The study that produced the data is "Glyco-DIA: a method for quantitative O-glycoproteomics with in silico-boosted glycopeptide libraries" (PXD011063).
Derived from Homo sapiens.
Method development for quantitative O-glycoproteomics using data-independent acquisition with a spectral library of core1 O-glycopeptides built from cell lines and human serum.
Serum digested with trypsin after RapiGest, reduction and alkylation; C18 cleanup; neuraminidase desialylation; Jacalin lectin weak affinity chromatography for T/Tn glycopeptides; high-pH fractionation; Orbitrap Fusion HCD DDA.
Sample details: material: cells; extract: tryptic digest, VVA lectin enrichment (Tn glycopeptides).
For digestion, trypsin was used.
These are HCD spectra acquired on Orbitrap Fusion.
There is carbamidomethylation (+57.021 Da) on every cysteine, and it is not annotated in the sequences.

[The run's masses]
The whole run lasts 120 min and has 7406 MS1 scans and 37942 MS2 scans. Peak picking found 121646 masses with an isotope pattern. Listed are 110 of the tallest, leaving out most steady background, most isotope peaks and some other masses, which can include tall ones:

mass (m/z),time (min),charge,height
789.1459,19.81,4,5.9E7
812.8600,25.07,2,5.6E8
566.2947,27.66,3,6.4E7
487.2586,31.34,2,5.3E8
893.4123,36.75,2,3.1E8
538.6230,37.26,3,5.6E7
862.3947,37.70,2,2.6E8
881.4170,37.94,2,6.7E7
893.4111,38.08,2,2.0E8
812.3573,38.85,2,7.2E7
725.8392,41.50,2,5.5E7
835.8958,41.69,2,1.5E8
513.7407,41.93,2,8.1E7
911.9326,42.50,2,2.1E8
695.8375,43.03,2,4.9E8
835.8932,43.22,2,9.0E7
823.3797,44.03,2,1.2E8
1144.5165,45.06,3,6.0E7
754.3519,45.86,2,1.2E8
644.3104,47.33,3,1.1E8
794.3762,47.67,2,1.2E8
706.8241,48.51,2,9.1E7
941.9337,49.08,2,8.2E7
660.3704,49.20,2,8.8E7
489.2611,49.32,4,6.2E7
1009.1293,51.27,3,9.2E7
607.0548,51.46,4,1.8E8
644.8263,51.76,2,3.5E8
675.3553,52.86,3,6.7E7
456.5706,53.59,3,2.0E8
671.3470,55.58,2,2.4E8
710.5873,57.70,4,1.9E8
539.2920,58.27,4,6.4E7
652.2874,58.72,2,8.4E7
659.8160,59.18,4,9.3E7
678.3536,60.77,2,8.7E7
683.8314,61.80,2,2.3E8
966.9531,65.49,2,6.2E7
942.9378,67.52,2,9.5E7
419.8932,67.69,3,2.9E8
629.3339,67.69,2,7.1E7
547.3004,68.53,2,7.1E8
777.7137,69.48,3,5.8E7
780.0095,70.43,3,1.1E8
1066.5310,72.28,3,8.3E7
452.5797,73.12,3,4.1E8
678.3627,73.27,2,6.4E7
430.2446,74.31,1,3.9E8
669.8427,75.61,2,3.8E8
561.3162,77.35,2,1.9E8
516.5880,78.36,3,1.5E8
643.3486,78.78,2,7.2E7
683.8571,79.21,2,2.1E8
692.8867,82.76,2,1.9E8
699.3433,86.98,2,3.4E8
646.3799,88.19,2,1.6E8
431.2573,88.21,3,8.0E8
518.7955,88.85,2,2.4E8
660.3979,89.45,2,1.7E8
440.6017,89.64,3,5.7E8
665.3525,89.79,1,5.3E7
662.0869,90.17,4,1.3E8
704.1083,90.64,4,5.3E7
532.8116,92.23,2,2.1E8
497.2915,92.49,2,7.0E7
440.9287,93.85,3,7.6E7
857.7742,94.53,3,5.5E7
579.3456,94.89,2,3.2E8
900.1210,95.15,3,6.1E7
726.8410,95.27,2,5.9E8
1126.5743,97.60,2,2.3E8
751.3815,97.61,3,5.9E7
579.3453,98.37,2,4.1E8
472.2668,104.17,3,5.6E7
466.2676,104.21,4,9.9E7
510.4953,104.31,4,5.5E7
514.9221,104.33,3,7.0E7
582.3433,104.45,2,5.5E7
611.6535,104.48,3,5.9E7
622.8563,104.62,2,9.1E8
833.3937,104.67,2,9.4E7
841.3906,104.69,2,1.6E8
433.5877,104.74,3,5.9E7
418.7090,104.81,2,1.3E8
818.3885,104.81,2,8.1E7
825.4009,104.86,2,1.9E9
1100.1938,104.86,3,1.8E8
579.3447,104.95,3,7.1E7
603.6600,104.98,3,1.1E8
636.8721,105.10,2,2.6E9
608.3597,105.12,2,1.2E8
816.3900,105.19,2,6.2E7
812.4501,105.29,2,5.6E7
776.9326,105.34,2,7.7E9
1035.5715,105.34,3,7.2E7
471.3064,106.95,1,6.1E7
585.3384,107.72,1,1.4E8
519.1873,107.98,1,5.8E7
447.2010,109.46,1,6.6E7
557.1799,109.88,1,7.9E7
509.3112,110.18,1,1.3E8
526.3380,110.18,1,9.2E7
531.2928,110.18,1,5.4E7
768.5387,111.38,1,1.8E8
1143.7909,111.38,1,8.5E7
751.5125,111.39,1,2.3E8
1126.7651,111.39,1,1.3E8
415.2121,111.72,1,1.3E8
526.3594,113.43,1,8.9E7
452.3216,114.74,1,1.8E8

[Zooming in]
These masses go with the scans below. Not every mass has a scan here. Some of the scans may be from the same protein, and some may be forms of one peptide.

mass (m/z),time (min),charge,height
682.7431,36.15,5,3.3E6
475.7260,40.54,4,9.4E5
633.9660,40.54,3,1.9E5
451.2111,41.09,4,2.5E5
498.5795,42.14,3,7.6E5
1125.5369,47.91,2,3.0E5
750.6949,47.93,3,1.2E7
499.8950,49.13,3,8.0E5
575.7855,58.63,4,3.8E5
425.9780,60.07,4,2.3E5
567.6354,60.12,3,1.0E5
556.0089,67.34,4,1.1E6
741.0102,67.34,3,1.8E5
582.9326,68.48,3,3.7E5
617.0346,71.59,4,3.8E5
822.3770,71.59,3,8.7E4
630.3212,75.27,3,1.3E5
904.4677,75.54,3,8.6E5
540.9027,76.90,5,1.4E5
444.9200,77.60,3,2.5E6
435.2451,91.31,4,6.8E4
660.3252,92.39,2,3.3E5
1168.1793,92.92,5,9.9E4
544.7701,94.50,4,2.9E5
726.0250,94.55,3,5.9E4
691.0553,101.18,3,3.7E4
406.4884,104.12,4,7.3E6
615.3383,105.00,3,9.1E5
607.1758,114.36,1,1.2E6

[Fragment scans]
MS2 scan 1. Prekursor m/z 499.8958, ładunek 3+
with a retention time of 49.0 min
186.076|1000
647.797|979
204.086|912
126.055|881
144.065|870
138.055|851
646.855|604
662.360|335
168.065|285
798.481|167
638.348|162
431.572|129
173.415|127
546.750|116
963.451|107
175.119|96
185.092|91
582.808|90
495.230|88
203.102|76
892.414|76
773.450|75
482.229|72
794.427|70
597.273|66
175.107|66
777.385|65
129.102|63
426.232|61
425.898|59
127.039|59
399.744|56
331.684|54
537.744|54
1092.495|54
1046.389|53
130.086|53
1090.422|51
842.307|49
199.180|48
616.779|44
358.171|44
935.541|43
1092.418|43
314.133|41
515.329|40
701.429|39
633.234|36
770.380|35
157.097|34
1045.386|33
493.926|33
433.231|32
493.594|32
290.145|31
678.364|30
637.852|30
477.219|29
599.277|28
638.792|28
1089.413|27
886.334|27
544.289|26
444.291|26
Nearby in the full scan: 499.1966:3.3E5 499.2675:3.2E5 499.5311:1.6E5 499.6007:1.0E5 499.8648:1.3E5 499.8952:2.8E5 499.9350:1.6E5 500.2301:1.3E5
Fragment ions: 175.12 (y1), 290.15 (y2), 662.36 (y5), 331.68 (y5^2), 777.39 (y6), 892.41 (y7), 963.45 (y8), 482.23 (y8^2), 1092.50 (y9), 546.75 (y9^2), 597.27 (y10^2), 203.10 (b2), 633.23 (b6), 537.74 (y9-18^2), 185.09 (b2-18), 314.13 (b3-18), 175.11 (a2), 138.06 (HexNAc fragment oxonium), 144.07 (HexNAc fragment oxonium), 168.07 (HexNAc-2H2O oxonium), 186.08 (HexNAc-H2O oxonium), 204.09 (HexNAc oxonium), 647.80 (Y0^2)
Top candidate: TTEADDPFKDR plus O-linked sugar of composition HexNAc1 (+203.079 Da), site not determined
ID confidence: 0.90
Close rivals: n/a

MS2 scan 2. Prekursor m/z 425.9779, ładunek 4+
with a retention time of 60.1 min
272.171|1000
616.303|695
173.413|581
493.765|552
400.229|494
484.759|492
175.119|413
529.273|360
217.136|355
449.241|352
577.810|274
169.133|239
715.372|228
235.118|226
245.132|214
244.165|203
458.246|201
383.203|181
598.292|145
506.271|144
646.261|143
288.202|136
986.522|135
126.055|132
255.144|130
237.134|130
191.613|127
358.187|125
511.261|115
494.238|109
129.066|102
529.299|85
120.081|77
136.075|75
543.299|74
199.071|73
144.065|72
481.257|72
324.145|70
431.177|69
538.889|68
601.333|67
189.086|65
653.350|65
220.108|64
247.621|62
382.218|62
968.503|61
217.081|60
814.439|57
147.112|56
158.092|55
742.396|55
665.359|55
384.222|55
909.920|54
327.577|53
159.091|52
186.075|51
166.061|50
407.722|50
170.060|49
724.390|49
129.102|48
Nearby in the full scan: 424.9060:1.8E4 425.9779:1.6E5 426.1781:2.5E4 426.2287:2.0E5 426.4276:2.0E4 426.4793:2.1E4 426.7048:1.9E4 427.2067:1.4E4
Fragment ions: 175.12 (y1), 272.17 (y2), 400.23 (y3), 529.27 (y4), 616.30 (y5), 245.13 (b2), 481.26 (b4), 715.37 (b6), 358.19 (b6^2), 814.44 (b7), 407.72 (b7^2), 458.25 (b8^2), 986.52 (b9), 493.77 (b9^2), 543.30 (b10^2), 158.09 (y1-17), 255.14 (y2-17), 382.22 (y3-18), 383.20 (y3-17), 511.26 (y4-18), 598.29 (y5-18), 449.24 (b8-18^2), 968.50 (b9-18), 484.76 (b9-18^2), 577.81 (b11-18^2), 217.14 (a2), 189.09 (SE-28 internal), 199.07 (SE-18 internal), 217.08 (SE internal), 235.12 (HP internal), 237.13 (VH internal), 506.27 (PHVTA internal)
Top candidate: IMVHPHVTAVSEQPR
ID confidence: 0.99
Close rivals: n/a

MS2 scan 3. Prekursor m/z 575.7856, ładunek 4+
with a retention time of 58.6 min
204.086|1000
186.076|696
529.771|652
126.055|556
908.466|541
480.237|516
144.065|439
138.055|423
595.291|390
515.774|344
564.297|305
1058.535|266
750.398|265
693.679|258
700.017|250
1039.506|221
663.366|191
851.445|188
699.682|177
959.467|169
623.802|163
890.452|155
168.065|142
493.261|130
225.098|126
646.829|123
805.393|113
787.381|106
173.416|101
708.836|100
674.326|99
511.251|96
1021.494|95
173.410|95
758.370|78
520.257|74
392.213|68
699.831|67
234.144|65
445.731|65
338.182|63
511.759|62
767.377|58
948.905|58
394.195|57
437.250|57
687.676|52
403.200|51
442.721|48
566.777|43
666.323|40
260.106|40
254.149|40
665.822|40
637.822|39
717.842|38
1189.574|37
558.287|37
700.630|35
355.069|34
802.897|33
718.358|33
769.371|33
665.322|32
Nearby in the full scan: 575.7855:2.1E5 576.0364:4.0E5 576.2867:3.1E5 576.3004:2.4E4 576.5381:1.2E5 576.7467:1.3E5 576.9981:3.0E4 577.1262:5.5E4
Fragment ions: 234.14 (y2), 392.21 (y4), 493.26 (y5), 564.30 (y6), 663.37 (y7), 750.40 (y8), 851.45 (y9), 908.47 (y10), 1039.51 (y11), 520.26 (y11^2), 646.83 (y14^2), 225.10 (b2), 338.18 (b3), 437.25 (b4), 718.36 (b7), 805.39 (b8), 403.20 (b8^2), 959.47 (b10), 480.24 (b10^2), 1058.54 (b11), 529.77 (b11^2), 1189.57 (b12), 595.29 (b12^2), 623.80 (b13^2), 674.33 (b14^2), 717.84 (b15^2), 767.38 (b16^2), 802.90 (b17^2), 890.45 (y10-18), 445.73 (y10-18^2), 1021.49 (y11-18), 511.25 (y11-18^2), 637.82 (y14-18^2), 787.38 (b8-18), 394.20 (b8-18^2), 442.72 (b9-18^2), 665.32 (b14-18^2), 708.84 (b15-18^2), 758.37 (b16-18^2), 138.06 (HexNAc fragment oxonium), 144.07 (HexNAc fragment oxonium), 168.07 (HexNAc-2H2O oxonium), 186.08 (HexNAc-H2O oxonium), 204.09 (HexNAc oxonium), 699.68 (Y0^3), 254.15 (PGV internal), 665.82 (b14-18^2 isotope), 666.32 (b14-18^2 2nd isotope), 700.02 (Y0^3 isotope)
Top candidate: SHLVHGSSPGVMGTSVATSASK with O-linked sugar of composition HexNAc1 (+203.079 Da) (unlocalised)
ID confidence: 0.90
Close rivals: n/a

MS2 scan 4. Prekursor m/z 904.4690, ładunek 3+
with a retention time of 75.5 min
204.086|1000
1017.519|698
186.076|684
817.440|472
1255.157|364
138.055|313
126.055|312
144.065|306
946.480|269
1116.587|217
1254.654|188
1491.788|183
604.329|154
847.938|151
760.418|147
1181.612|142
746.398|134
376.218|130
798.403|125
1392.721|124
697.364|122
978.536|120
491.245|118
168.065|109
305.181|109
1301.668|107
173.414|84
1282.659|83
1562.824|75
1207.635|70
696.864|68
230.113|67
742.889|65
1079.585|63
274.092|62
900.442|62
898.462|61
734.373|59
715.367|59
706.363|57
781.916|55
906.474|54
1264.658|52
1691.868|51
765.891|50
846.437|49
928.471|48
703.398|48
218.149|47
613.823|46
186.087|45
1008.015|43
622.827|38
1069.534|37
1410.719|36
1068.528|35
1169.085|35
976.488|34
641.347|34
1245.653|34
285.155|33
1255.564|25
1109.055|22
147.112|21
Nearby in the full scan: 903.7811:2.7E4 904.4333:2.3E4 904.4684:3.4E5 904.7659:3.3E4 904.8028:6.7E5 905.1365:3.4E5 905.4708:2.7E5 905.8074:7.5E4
Fragment ions: 147.11 (y1), 218.15 (y2), 305.18 (y3), 376.22 (y4), 491.25 (y5), 604.33 (y6), 703.40 (y7), 760.42 (y8), 817.44 (y9), 946.48 (y10), 1017.52 (y11), 1116.59 (y12), 622.83 (y13^2), 1301.67 (y14), 715.37 (y15^2), 765.89 (y16^2), 906.47 (y19^2), 697.36 (b7), 978.54 (b10), 1079.59 (b11), 1207.64 (b12), 1264.66 (b13), 1392.72 (b14), 696.86 (b14^2), 1491.79 (b15), 746.40 (b15^2), 1562.82 (b16), 781.92 (b16^2), 1691.87 (b17), 846.44 (b17^2), 928.47 (y10-18), 613.82 (y13-18^2), 706.36 (y15-18^2), 138.06 (HexNAc fragment oxonium), 144.07 (HexNAc fragment oxonium), 168.07 (HexNAc-2H2O oxonium), 186.08 (HexNAc-H2O oxonium), 204.09 (HexNAc oxonium), 1254.65 (Y0^2), 186.09 (QG internal), 230.11 (TQ internal), 285.16 (GQV internal), 1255.16 (Y0^2 isotope)
Top candidate: SPRPTSAPAITQGQVAEGGVLDASAK and O-linked sugar of composition HexNAc1 (+203.079 Da), position not fixed by the fragments
ID confidence: 0.90
Close rivals: n/a

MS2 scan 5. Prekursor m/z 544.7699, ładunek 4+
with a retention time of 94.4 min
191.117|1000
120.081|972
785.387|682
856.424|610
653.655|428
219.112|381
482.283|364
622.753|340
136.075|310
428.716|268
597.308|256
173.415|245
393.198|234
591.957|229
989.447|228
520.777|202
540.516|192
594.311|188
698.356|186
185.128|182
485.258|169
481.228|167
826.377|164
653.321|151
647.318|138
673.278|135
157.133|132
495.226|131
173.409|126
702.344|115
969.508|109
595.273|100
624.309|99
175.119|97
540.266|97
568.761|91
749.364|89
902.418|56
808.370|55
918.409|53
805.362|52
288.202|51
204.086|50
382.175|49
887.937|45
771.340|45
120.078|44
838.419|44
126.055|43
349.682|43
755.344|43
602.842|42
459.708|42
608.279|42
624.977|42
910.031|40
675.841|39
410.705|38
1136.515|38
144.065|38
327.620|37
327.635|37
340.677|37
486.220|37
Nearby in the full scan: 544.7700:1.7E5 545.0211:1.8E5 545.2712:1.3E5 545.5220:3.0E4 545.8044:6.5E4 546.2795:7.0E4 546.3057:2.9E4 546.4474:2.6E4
Fragment ions: 175.12 (y1), 288.20 (y2), 482.28 (y4), 597.31 (y5), 698.36 (y6), 349.68 (y6^2), 785.39 (y7), 393.20 (y7^2), 856.42 (y8), 428.72 (y8^2), 969.51 (y9), 485.26 (y9^2), 520.78 (y10^2), 594.31 (y11^2), 675.84 (y12^2), 591.96 (y16^3), 624.31 (y17^3), 653.32 (y18^3), 702.34 (y19^3), 219.11 (b2), 755.34 (b7), 826.38 (b8), 989.45 (b9), 495.23 (b9^2), 1136.52 (b10), 568.76 (b10^2), 340.68 (y6-18^2), 838.42 (y8-18), 808.37 (b8-18), 486.22 (b9-18^2), 595.27 (b11-18^2), 191.12 (a2), 540.52 (parent-17^4), 157.13 (AL-28 internal), 185.13 (AL internal), 382.18 (AYF internal), 120.08 (immonium F), 136.08 (immonium Y)
Top candidate: AFSPHSQAYFALASTDGHLR
ID confidence: 0.99
Close rivals: n/a

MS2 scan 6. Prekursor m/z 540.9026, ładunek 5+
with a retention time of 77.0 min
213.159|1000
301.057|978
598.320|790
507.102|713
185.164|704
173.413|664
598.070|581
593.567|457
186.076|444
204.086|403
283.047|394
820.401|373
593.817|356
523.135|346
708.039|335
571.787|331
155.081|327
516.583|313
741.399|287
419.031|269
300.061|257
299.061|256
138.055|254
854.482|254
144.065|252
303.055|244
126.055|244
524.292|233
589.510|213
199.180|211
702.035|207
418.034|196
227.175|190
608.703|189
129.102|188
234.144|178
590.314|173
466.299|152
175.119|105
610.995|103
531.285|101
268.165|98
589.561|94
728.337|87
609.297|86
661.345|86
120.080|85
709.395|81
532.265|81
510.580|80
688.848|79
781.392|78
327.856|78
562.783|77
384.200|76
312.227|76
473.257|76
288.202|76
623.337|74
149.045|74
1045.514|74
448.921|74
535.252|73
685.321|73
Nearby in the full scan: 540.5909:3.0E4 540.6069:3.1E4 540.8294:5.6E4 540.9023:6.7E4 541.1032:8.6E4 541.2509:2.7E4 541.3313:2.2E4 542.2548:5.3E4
Fragment ions: 234.14 (y2), 590.31 (y5), 820.40 (y7), 1045.51 (y9), 571.79 (y10^2), 611.00 (y17^3), 708.04 (y20^3), 213.16 (b2), 312.23 (b3), 466.30 (b5), 129.10 (y1-18), 562.78 (y10-18^2), 185.16 (a2), 268.17 (PGI internal)
Top candidate: VLVPGIPGHHAAIKPAPPQTEQVESK
ID confidence: 0.90
Close rivals: n/a

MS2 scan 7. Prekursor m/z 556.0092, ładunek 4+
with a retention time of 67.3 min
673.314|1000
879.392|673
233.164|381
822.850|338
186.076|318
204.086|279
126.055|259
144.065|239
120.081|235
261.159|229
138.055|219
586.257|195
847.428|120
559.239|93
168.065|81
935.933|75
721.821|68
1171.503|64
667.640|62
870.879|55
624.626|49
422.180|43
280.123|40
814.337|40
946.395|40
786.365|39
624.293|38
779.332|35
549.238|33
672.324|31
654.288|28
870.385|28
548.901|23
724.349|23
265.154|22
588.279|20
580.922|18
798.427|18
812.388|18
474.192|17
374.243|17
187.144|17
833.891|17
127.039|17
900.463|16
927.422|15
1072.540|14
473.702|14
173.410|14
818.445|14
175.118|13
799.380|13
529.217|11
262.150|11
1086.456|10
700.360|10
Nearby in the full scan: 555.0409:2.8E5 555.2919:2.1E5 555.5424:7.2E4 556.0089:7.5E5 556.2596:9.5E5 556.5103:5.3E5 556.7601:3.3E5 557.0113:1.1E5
Fragment ions: 175.12 (y1), 262.15 (y2), 422.18 (y3), 559.24 (y4), 280.12 (y4^2), 672.32 (y5), 786.37 (y6), 946.40 (y7), 473.70 (y7^2), 1171.50 (y9), 586.26 (y9^2), 721.82 (y11^2), 779.33 (y12^2), 822.85 (y13^2), 548.90 (y13^3), 879.39 (y14^2), 935.93 (y15^2), 624.29 (y15^3), 261.16 (b2), 374.24 (b3), 847.43 (b7), 1072.54 (b9), 529.22 (y8-17^2), 814.34 (y13-17^2), 870.88 (y14-17^2), 927.42 (y15-17^2), 870.39 (b14-17^2), 233.16 (a2), 138.06 (HexNAc fragment oxonium), 144.07 (HexNAc fragment oxonium), 168.07 (HexNAc-2H2O oxonium), 186.08 (HexNAc-H2O oxonium), 204.09 (HexNAc oxonium), 673.31 (Y0^3), 474.19 (SDRD internal), 120.08 (immonium F), 549.24 (y13^3 isotope), 624.63 (y15^3 isotope)
Top candidate: FLISDRDPQCNLHCSR and O-linked sugar of composition HexNAc1 (+203.079 Da), position not fixed by the fragments
ID confidence: 0.90
Close rivals: n/a

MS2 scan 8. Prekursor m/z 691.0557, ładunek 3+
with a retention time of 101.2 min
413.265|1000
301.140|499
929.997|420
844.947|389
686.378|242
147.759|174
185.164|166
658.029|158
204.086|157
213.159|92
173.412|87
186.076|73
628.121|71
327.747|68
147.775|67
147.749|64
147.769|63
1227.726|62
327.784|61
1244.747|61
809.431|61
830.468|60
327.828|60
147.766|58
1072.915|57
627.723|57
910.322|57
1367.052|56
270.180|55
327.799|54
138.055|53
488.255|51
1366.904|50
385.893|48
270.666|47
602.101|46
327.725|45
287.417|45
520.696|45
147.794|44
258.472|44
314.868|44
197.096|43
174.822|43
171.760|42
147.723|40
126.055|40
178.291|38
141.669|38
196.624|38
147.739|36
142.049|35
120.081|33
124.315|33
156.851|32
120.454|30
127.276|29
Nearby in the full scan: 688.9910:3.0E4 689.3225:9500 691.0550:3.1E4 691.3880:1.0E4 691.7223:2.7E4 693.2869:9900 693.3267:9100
Fragment ions: 830.47 (y7), 686.38 (y12^2), 809.43 (y14^2), 844.95 (y15^2), 930.00 (y17^2), 658.03 (y18^3), 213.16 (b2), 270.18 (b3), 185.16 (a2)
Top candidate: VLGLAM(ox)VPGHHIVSIEVQR
ID confidence: 0.70
Close rivals: something else, probability 0.30

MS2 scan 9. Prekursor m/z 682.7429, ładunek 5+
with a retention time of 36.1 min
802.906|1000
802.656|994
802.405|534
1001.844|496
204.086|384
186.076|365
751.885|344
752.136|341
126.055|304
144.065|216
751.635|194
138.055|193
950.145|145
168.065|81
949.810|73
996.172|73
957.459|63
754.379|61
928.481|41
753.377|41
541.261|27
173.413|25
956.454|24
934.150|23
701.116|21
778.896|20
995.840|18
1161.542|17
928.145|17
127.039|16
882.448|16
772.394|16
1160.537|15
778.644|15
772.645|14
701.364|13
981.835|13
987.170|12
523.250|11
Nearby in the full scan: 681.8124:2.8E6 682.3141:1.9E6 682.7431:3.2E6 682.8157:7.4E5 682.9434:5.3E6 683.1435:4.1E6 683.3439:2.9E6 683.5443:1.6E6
Fragment ions: nothing assigned
Top candidate: no confident match

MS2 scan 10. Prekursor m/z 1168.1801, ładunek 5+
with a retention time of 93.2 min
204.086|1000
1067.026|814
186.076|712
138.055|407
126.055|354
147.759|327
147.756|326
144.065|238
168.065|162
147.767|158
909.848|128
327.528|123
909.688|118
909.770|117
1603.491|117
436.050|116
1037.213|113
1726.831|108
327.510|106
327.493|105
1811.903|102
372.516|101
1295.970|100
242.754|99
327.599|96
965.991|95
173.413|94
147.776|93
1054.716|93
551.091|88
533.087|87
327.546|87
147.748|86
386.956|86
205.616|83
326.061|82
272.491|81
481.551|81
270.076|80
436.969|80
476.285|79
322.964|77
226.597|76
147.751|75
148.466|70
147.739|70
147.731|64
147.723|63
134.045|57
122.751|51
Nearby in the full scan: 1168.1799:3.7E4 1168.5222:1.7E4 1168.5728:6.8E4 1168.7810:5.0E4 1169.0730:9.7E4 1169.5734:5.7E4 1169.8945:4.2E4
Fragment ions: nothing assigned
Top candidate: unknown

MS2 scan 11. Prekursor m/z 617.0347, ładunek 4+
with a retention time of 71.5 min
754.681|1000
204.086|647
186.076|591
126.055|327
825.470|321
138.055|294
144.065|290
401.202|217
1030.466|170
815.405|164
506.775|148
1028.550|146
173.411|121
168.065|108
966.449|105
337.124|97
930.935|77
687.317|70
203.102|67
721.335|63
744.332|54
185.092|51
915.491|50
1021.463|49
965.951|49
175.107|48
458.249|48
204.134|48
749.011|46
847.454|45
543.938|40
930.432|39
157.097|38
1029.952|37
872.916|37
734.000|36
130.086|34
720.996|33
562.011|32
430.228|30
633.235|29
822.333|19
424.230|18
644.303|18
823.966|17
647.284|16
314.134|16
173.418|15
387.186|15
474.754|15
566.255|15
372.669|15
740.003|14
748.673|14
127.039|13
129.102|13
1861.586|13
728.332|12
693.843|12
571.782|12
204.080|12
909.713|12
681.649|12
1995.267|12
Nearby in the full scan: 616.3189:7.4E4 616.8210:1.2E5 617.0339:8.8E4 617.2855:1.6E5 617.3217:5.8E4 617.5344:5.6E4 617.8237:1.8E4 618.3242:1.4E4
Fragment ions: 204.13 (y2), 430.23 (y4), 647.28 (y6), 744.33 (y7), 372.67 (y7^2), 571.78 (y10^2), 815.41 (y14^2), 543.94 (y14^3), 872.92 (y15^2), 930.43 (y16^2), 965.95 (y17^2), 644.30 (y17^3), 1030.47 (y18^2), 687.32 (y18^3), 721.00 (y19^3), 203.10 (b2), 633.24 (b6), 1029.95 (b18^2), 129.10 (y1-18), 130.09 (y1-17), 185.09 (b2-18), 314.13 (b3-18), 175.11 (a2), 138.06 (HexNAc fragment oxonium), 144.07 (HexNAc fragment oxonium), 168.07 (HexNAc-2H2O oxonium), 186.08 (HexNAc-H2O oxonium), 204.09 (HexNAc oxonium), 754.68 (Y0^3), 721.34 (y19^3 isotope), 930.94 (y16^2 isotope), 966.45 (y17^2 isotope)
Top candidate: TTEADDPFKDRELPGCPEGK, carrying O-linked sugar of composition HexNAc1 (+203.079 Da) at an undetermined site
ID confidence: 0.90
Close rivals: n/a

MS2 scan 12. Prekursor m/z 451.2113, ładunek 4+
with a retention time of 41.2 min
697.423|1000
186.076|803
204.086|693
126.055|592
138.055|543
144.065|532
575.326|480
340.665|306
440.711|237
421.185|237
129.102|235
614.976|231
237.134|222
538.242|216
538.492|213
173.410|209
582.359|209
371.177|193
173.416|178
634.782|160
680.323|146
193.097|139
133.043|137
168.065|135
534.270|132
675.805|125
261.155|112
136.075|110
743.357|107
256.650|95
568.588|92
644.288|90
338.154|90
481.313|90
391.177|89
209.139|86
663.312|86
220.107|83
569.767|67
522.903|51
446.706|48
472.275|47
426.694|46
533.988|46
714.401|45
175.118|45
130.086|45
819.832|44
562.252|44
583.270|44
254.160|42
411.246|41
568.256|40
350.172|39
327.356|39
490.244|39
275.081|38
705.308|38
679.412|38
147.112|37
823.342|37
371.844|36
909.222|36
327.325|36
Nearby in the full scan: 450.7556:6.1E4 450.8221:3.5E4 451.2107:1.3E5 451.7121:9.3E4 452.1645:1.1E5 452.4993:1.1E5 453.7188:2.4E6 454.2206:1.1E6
Fragment ions: 147.11 (y1), 261.16 (y2), 421.19 (y3), 534.27 (y4), 663.31 (y5), 823.34 (y6), 675.81 (y11^2), 568.26 (y14^3), 237.13 (b2), 743.36 (b7), 440.71 (b8^2), 490.24 (b9^2), 634.78 (b11^2), 129.10 (y1-18), 130.09 (y1-17), 209.14 (a2), 446.71 (parent-18^4), 133.04 (immonium C(cam))
Top candidate: VHSQGPHHVCELCNK
ID confidence: 0.99
Close rivals: n/a

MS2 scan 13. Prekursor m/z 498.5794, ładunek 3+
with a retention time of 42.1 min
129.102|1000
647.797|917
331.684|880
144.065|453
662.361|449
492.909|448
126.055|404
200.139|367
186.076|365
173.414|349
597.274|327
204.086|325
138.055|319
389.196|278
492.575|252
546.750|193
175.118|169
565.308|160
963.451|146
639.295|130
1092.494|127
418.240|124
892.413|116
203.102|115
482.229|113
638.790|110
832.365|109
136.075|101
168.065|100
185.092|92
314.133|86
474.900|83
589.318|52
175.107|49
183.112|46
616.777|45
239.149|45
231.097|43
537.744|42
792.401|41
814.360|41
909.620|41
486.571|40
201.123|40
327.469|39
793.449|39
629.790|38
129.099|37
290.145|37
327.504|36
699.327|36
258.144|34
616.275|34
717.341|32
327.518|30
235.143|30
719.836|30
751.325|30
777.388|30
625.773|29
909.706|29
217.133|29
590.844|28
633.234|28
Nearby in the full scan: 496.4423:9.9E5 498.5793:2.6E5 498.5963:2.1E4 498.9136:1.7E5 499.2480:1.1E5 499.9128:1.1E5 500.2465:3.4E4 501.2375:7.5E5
Fragment ions: 175.12 (y1), 290.15 (y2), 418.24 (y3), 565.31 (y4), 662.36 (y5), 331.68 (y5^2), 777.39 (y6), 389.20 (y6^2), 892.41 (y7), 963.45 (y8), 482.23 (y8^2), 1092.49 (y9), 546.75 (y9^2), 597.27 (y10^2), 647.80 (y11^2), 474.90 (y12^3), 200.14 (b2), 717.34 (b7), 832.37 (b8), 537.74 (y9-18^2), 638.79 (y11-18^2), 183.11 (b2-17), 699.33 (b7-18), 814.36 (b8-18), 492.58 (parent-18^3), 175.11 (TT-28 internal), 185.09 (TT-18 internal), 203.10 (TT internal), 231.10 (TE internal), 492.91 (parent-18^3 isotope), 639.30 (y11-18^2 isotope)
Top candidate: AKTTEADDPFKDR
ID confidence: 0.99
Close rivals: n/a

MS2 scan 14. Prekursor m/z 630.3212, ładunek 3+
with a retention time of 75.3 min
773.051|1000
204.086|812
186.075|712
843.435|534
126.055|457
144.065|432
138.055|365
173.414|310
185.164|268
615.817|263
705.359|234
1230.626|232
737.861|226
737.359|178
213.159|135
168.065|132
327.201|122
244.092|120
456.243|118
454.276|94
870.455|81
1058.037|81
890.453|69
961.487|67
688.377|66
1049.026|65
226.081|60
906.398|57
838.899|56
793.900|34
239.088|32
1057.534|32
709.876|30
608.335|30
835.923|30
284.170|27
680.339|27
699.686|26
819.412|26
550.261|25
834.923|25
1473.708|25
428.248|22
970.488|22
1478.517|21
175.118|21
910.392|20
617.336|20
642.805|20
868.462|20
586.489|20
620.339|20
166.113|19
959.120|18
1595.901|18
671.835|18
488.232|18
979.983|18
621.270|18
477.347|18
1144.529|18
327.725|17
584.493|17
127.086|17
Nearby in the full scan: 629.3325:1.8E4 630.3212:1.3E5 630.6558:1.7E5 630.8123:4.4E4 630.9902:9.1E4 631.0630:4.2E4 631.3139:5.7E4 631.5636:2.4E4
Fragment ions: 284.17 (y2), 454.28 (y4), 617.34 (y5), 688.38 (y6), 819.41 (y7), 890.45 (y8), 961.49 (y9), 1230.63 (y12), 615.82 (y12^2), 680.34 (y13^2), 1473.71 (y14), 737.36 (y14^2), 793.90 (y15^2), 213.16 (b2), 327.20 (b3), 456.24 (b4), 185.16 (a2), 428.25 (a4), 138.06 (HexNAc fragment oxonium), 144.07 (HexNAc fragment oxonium), 168.07 (HexNAc-2H2O oxonium), 186.08 (HexNAc-H2O oxonium), 204.09 (HexNAc oxonium), 843.44 (Y0^2), 226.08 (NE-18 internal), 244.09 (NE internal), 737.86 (y14^2 isotope)
Top candidate: VINEPT(O-HexNAc1)AAAMAYGLHK
ID confidence: 0.90
Close rivals: n/a

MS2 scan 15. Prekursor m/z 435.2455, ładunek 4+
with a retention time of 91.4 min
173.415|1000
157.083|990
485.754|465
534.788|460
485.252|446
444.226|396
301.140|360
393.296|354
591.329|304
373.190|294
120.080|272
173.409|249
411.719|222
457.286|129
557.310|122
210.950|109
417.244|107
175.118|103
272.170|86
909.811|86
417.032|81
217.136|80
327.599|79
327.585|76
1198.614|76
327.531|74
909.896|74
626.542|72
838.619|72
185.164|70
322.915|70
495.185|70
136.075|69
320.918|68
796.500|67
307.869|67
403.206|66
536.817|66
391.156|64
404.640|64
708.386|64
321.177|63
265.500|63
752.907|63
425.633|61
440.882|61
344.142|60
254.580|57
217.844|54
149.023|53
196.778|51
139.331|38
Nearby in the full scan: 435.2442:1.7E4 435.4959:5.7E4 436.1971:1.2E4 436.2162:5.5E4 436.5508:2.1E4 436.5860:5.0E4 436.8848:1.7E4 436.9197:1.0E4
Fragment ions: 175.12 (y1), 272.17 (y2), 457.29 (y4), 708.39 (y6), 411.72 (y7^2), 485.25 (y8^2), 534.79 (y9^2), 591.33 (y10^2), 373.19 (b3), 444.23 (b4), 557.31 (b5), 403.21 (y7-17^2), 217.14 (a2), 120.08 (immonium F), 485.75 (y8^2 isotope)
Top candidate: MIQAILVFNNHGKPR
ID confidence: 0.99
Close rivals: n/a

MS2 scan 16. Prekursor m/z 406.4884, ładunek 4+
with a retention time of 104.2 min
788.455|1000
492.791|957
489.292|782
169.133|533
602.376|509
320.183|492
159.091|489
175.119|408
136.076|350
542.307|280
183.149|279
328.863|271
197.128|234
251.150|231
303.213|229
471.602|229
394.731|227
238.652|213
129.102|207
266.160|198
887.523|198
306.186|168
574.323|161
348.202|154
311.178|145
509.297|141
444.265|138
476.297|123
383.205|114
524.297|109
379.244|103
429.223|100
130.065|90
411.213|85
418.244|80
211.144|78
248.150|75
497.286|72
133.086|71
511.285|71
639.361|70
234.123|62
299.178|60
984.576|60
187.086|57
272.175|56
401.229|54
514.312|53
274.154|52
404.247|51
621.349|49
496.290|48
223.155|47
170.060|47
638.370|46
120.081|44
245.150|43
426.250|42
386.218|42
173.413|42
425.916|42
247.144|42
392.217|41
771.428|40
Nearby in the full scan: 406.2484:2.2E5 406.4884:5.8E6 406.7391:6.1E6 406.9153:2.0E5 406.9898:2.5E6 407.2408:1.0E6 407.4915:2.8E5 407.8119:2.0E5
Fragment ions: 175.12 (y1), 303.21 (y2), 489.29 (y3), 245.15 (y3^2), 602.38 (y4), 788.46 (y5), 394.73 (y5^2), 887.52 (y6), 444.27 (y6^2), 984.58 (y7), 492.79 (y7^2), 328.86 (y7^3), 574.32 (y8^2), 638.37 (y9^2), 425.92 (y9^3), 471.60 (y10^3), 509.30 (y11^3), 211.14 (b2), 348.20 (b3), 476.30 (b4), 238.65 (b4^2), 639.36 (b5), 320.18 (b5^2), 418.24 (b7^2), 511.29 (b8^2), 771.43 (y5-17), 386.22 (y5-17^2), 621.35 (b5-18), 311.18 (b5-18^2), 183.15 (a2), 169.13 (PV-28 internal), 197.13 (PV internal), 223.16 (LH-28 internal), 251.15 (LH internal), 266.16 (HK internal), 379.24 (LHK internal), 383.21 (PVW internal), 429.22 (HKY internal), 496.29 (PVWL internal), 542.31 (LHKY internal), 136.08 (immonium Y), 159.09 (immonium W), 426.25 (y9^3 isotope)
Top candidate: PLHKYPVWLWKR
ID confidence: 0.99
Close rivals: n/a

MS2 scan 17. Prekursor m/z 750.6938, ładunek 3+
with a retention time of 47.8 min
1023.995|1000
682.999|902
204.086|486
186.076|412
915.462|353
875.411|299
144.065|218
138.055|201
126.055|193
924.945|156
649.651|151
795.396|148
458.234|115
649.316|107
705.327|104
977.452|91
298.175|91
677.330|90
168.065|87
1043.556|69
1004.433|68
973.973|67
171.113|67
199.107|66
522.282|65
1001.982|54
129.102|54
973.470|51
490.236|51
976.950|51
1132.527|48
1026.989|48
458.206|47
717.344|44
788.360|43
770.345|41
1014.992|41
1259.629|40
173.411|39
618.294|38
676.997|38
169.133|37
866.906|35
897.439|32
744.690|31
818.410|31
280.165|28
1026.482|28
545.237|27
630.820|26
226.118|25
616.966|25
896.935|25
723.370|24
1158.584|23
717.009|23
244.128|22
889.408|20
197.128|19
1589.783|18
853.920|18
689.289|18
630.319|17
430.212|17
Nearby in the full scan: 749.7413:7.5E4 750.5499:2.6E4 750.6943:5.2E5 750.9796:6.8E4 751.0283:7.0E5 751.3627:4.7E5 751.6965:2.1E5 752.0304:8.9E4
Fragment ions: 490.24 (y5), 618.29 (y6), 705.33 (y7), 818.41 (y8), 915.46 (y9), 458.23 (y9^2), 1043.56 (y10), 522.28 (y10^2), 1158.58 (y11), 1259.63 (y12), 630.32 (y12^2), 723.37 (y14^2), 1589.78 (y16), 795.40 (y16^2), 875.41 (y17^2), 924.95 (y18^2), 616.97 (y18^3), 973.47 (y19^2), 649.32 (y19^3), 199.11 (b2), 298.18 (b3), 458.21 (b4), 545.24 (b5), 689.29 (b7), 788.36 (b8), 889.41 (b9), 1004.43 (b10), 1132.53 (b11), 280.17 (b3-18), 770.35 (b8-18), 171.11 (a2), 430.21 (a4), 138.06 (HexNAc fragment oxonium), 144.07 (HexNAc fragment oxonium), 168.07 (HexNAc-2H2O oxonium), 186.08 (HexNAc-H2O oxonium), 204.09 (HexNAc oxonium), 683.00 (Y0^3), 1024.00 (Y0^2), 169.13 (PV-28 internal), 197.13 (PV internal), 244.13 (DK internal), 630.82 (y12^2 isotope), 649.65 (y19^3 isotope), 973.97 (y19^2 isotope)
Top candidate: TPVCSGSVTDKPLSQGNSGR, carrying O-linked sugar of composition HexNAc1 (+203.079 Da) at an undetermined site
ID confidence: 0.90
Close rivals: n/a

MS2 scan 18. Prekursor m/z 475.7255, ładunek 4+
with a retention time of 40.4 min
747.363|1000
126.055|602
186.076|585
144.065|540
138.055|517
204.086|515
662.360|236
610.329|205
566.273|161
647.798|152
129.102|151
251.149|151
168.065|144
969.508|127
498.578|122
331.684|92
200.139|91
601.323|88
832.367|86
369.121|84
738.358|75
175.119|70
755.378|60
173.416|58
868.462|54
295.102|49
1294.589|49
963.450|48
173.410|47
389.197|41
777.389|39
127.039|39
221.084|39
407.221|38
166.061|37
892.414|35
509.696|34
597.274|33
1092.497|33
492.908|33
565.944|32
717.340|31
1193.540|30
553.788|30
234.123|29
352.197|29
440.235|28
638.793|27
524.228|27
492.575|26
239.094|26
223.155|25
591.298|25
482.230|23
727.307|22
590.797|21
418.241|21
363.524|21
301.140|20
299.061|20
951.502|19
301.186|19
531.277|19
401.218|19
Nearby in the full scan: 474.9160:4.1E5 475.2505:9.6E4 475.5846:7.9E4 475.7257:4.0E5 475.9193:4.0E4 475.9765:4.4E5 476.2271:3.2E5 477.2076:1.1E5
Fragment ions: 175.12 (y1), 418.24 (y3), 662.36 (y5), 331.68 (y5^2), 777.39 (y6), 389.20 (y6^2), 892.41 (y7), 963.45 (y8), 482.23 (y8^2), 1092.50 (y9), 1193.54 (y10), 597.27 (y10^2), 1294.59 (y11), 647.80 (y11^2), 200.14 (b2), 301.19 (b3), 531.28 (b5), 717.34 (b7), 832.37 (b8), 638.79 (y11-18^2), 138.06 (HexNAc fragment oxonium), 144.07 (HexNAc fragment oxonium), 168.07 (HexNAc-2H2O oxonium), 186.08 (HexNAc-H2O oxonium), 204.09 (HexNAc oxonium), 498.58 (Y0^3), 566.27 (Y1^3), 747.36 (Y0^2)
Top candidate: AKTTEADDPFKDR plus O-linked sugar of composition HexNAc2 (+406.159 Da), site not determined
ID confidence: 0.90
Close rivals: n/a

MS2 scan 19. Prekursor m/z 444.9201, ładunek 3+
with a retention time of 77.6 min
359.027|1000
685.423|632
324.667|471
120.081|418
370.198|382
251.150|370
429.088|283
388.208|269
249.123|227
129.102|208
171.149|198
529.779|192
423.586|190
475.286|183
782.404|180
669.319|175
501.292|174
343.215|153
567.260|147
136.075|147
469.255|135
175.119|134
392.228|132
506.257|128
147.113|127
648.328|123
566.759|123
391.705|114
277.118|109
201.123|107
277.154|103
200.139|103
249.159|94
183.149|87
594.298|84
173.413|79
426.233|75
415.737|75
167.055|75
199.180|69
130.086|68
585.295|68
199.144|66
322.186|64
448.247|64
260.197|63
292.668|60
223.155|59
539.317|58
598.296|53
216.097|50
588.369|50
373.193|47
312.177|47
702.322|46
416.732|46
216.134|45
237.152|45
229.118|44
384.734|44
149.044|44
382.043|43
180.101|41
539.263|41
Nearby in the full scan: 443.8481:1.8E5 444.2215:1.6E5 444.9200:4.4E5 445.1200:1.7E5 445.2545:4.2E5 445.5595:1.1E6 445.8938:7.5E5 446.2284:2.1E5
Fragment ions: 147.11 (y1), 260.20 (y2), 475.29 (y4), 588.37 (y5), 685.42 (y6), 343.22 (y6^2), 416.73 (y7^2), 251.15 (b2), 388.21 (b3), 501.29 (b4), 648.33 (b5), 324.67 (b5^2), 373.19 (b6^2), 129.10 (y1-18), 130.09 (y1-17), 384.73 (y7-64^2), 370.20 (b3-18), 223.16 (a2), 423.59 (parent-64^3), 426.23 (PLSQ internal), 539.32 (PLSQI internal)
Top candidate: HIHLM(ox)PLSQIK
ID confidence: 0.99
Close rivals: n/a

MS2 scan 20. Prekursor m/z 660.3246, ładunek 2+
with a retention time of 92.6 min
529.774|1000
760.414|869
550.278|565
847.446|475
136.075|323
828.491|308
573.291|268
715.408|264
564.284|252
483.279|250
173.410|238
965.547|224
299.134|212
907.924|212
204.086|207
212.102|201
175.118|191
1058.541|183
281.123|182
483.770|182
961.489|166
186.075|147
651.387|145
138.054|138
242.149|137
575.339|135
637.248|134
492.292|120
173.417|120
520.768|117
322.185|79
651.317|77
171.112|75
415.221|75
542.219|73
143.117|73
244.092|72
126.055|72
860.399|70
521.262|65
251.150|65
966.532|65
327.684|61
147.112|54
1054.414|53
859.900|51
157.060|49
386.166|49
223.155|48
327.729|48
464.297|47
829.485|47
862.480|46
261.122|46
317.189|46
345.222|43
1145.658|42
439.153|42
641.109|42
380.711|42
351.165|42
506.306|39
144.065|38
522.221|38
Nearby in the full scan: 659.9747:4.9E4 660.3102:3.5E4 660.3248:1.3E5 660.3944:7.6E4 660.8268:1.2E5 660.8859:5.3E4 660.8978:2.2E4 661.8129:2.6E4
Fragment ions: 175.12 (y1), 322.19 (y2), 550.28 (y4), 760.41 (y6), 380.71 (y6^2), 847.45 (y7), 961.49 (y8), 1058.54 (y9), 529.77 (y9^2), 573.29 (y10^2), 415.22 (y7-18^2), 520.77 (y9-18^2), 521.26 (y9-17^2), 564.28 (y10-18^2), 157.06 (b2-18), 244.09 (b3-18), 542.22 (b6-18), 651.32 (parent-18^2), 212.10 (PN internal), 281.12 (SPN-18 internal), 299.13 (SPN internal), 386.17 (SSPN internal)
Top candidate: SSSPNSPLPMFR
ID confidence: 0.99
Close rivals: n/a

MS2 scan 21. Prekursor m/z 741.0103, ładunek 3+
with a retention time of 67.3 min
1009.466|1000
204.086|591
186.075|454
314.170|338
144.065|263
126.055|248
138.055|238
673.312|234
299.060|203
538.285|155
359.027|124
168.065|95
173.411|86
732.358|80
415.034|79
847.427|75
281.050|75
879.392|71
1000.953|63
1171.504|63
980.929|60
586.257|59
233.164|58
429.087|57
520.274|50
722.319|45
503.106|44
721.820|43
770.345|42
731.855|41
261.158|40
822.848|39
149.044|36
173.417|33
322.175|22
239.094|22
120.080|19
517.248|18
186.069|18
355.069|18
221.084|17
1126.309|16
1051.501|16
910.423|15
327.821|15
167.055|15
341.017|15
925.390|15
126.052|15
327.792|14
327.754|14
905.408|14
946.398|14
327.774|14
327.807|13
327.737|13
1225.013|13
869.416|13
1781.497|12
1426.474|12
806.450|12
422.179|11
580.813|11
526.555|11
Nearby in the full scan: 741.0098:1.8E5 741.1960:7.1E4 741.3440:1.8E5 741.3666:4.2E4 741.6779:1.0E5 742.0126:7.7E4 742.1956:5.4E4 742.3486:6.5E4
Fragment ions: 422.18 (y3), 946.40 (y7), 1171.50 (y9), 586.26 (y9^2), 721.82 (y11^2), 822.85 (y13^2), 879.39 (y14^2), 261.16 (b2), 847.43 (b7), 233.16 (a2), 138.06 (HexNAc fragment oxonium), 144.07 (HexNAc fragment oxonium), 168.07 (HexNAc-2H2O oxonium), 186.08 (HexNAc-H2O oxonium), 204.09 (HexNAc oxonium), 673.31 (Y0^3), 1009.47 (Y0^2), 120.08 (immonium F), 722.32 (y11^2 isotope)
Top candidate: FLISDRDPQCNLHCSR, carrying O-linked sugar of composition HexNAc1 (+203.079 Da) at an undetermined site
ID confidence: 0.90
Close rivals: n/a

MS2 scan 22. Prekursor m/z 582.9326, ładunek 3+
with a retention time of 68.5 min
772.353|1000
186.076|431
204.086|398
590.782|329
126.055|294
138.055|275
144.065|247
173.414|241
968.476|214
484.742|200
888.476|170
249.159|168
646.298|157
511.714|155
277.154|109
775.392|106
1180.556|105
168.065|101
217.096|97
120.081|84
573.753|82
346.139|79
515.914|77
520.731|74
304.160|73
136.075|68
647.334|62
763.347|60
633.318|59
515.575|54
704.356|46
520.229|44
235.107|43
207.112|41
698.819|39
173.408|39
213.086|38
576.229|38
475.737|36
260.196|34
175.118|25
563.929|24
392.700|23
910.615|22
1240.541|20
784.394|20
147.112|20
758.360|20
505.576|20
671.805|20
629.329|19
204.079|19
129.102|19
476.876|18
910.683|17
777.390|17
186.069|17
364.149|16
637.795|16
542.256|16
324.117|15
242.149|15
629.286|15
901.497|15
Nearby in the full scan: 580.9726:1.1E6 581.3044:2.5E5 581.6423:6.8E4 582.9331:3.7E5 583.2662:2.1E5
Fragment ions: 175.12 (y1), 304.16 (y2), 647.33 (y5), 784.39 (y6), 392.70 (y6^2), 968.48 (y8), 484.74 (y8^2), 542.26 (y9^2), 1180.56 (y10), 590.78 (y10^2), 698.82 (y12^2), 235.11 (b2), 364.15 (b3), 576.23 (b5), 1240.54 (b11), 629.33 (y5-18), 475.74 (y8-18^2), 646.30 (y11-18^2), 217.10 (b2-18), 346.14 (b3-18), 207.11 (a2), 138.06 (HexNAc fragment oxonium), 144.07 (HexNAc fragment oxonium), 168.07 (HexNAc-2H2O oxonium), 186.08 (HexNAc-H2O oxonium), 204.09 (HexNAc oxonium), 772.35 (Y0^2), 213.09 (PD internal), 120.08 (immonium F)
Top candidate: FSEPDPSHTLEER, carrying O-linked sugar of composition HexNAc1 (+203.079 Da) at an undetermined site
ID confidence: 0.90
Close rivals: n/a

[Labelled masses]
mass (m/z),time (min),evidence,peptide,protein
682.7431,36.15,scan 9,unknown,-
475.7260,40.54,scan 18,"AKTTEADDPFKDR, carrying O-linked sugar of composition HexNAc2 (+406.159 Da) at an undetermined site",SMOC1
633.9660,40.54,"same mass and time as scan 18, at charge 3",AKTTEADDPFKDR + O-linked sugar of composition HexNAc2 (+406.159 Da) (site open),SMOC1
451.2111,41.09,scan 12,VHSQGPHHVCELCNK,MAZ
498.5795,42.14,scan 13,AKTTEADDPFKDR,SMOC1
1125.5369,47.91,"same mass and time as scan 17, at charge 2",TPVCSGSVTDKPLSQGNSGR with O-linked sugar of composition HexNAc1 (+203.079 Da) (unlocalised),SMOC1
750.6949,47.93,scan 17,TPVCSGSVTDKPLSQGNSGR with O-linked sugar of composition HexNAc1 (+203.079 Da) (unlocalised),SMOC1
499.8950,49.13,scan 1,TTEADDPFKDR with O-linked sugar of composition HexNAc1 (+203.079 Da) (unlocalised),SMOC1
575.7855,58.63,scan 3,SHLVHGSSPGVMGTSVATSASK + O-linked sugar of composition HexNAc1 (+203.079 Da) (site open),NUP214
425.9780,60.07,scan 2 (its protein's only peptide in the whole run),IMVHPHVTAVSEQPR,SPEN (rests on one peptide)
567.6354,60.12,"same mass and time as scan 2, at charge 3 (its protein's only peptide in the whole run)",IMVHPHVTAVSEQPR,SPEN (rests on one peptide)
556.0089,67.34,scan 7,"FLISDRDPQCNLHCSR, carrying O-linked sugar of composition HexNAc1 (+203.079 Da) at an undetermined site",SMOC1
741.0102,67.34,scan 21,"FLISDRDPQCNLHCSR plus O-linked sugar of composition HexNAc1 (+203.079 Da), site not determined",SMOC1
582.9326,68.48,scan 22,"FSEPDPSHTLEER plus O-linked sugar of composition HexNAc1 (+203.079 Da), site not determined",SMOC1
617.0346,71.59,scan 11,"TTEADDPFKDRELPGCPEGK plus O-linked sugar of composition HexNAc1 (+203.079 Da), site not determined",SMOC1
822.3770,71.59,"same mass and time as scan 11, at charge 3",TTEADDPFKDRELPGCPEGK with O-linked sugar of composition HexNAc1 (+203.079 Da); the site is not settled,SMOC1
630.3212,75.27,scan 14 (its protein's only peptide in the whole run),VINEPT(O-HexNAc1)AAAMAYGLHK,HSPA13 (rests on one peptide)
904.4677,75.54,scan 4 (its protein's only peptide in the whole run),SPRPTSAPAITQGQVAEGGVLDASAK with O-linked sugar of composition HexNAc1 (+203.079 Da) (unlocalised),EPB41 (rests on one peptide)
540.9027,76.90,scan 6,VLVPGIPGHHAAIKPAPPQTEQVESK,WDR43
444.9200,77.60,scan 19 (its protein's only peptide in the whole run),HIHLM(ox)PLSQIK,ECT2 (rests on one peptide)
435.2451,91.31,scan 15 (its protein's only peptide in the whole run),MIQAILVFNNHGKPR,AP3S2 (rests on one peptide)
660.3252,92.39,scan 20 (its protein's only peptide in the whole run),SSSPNSPLPMFR,DENND4A (rests on one peptide)
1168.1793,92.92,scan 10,unknown,-
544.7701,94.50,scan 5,AFSPHSQAYFALASTDGHLR,WDR43
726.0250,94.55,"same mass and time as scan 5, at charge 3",AFSPHSQAYFALASTDGHLR,WDR43
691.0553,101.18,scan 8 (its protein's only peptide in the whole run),VLGLAM(ox)VPGHHIVSIEVQR (uncertain),"NAA38, if the peptide is right (rests on one peptide)"
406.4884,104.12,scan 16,PLHKYPVWLWKR,MRPL28
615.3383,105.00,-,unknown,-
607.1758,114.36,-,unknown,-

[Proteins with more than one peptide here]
- Scans 1, 7, 11, 13, 17, 18, 21 and 22: 6 peptides of SPARC-related modular calcium-binding protein 1 (SMOC1, Q9H4F8). These scans cover residues 34-49, 155-174, 298-319 and 350-362 of its 434 residues.
- Scans 5 and 6: 2 peptides of WD repeat-containing protein 43 (WDR43, Q15061). These scans cover residues 20-39 and 403-428 of its 677 residues.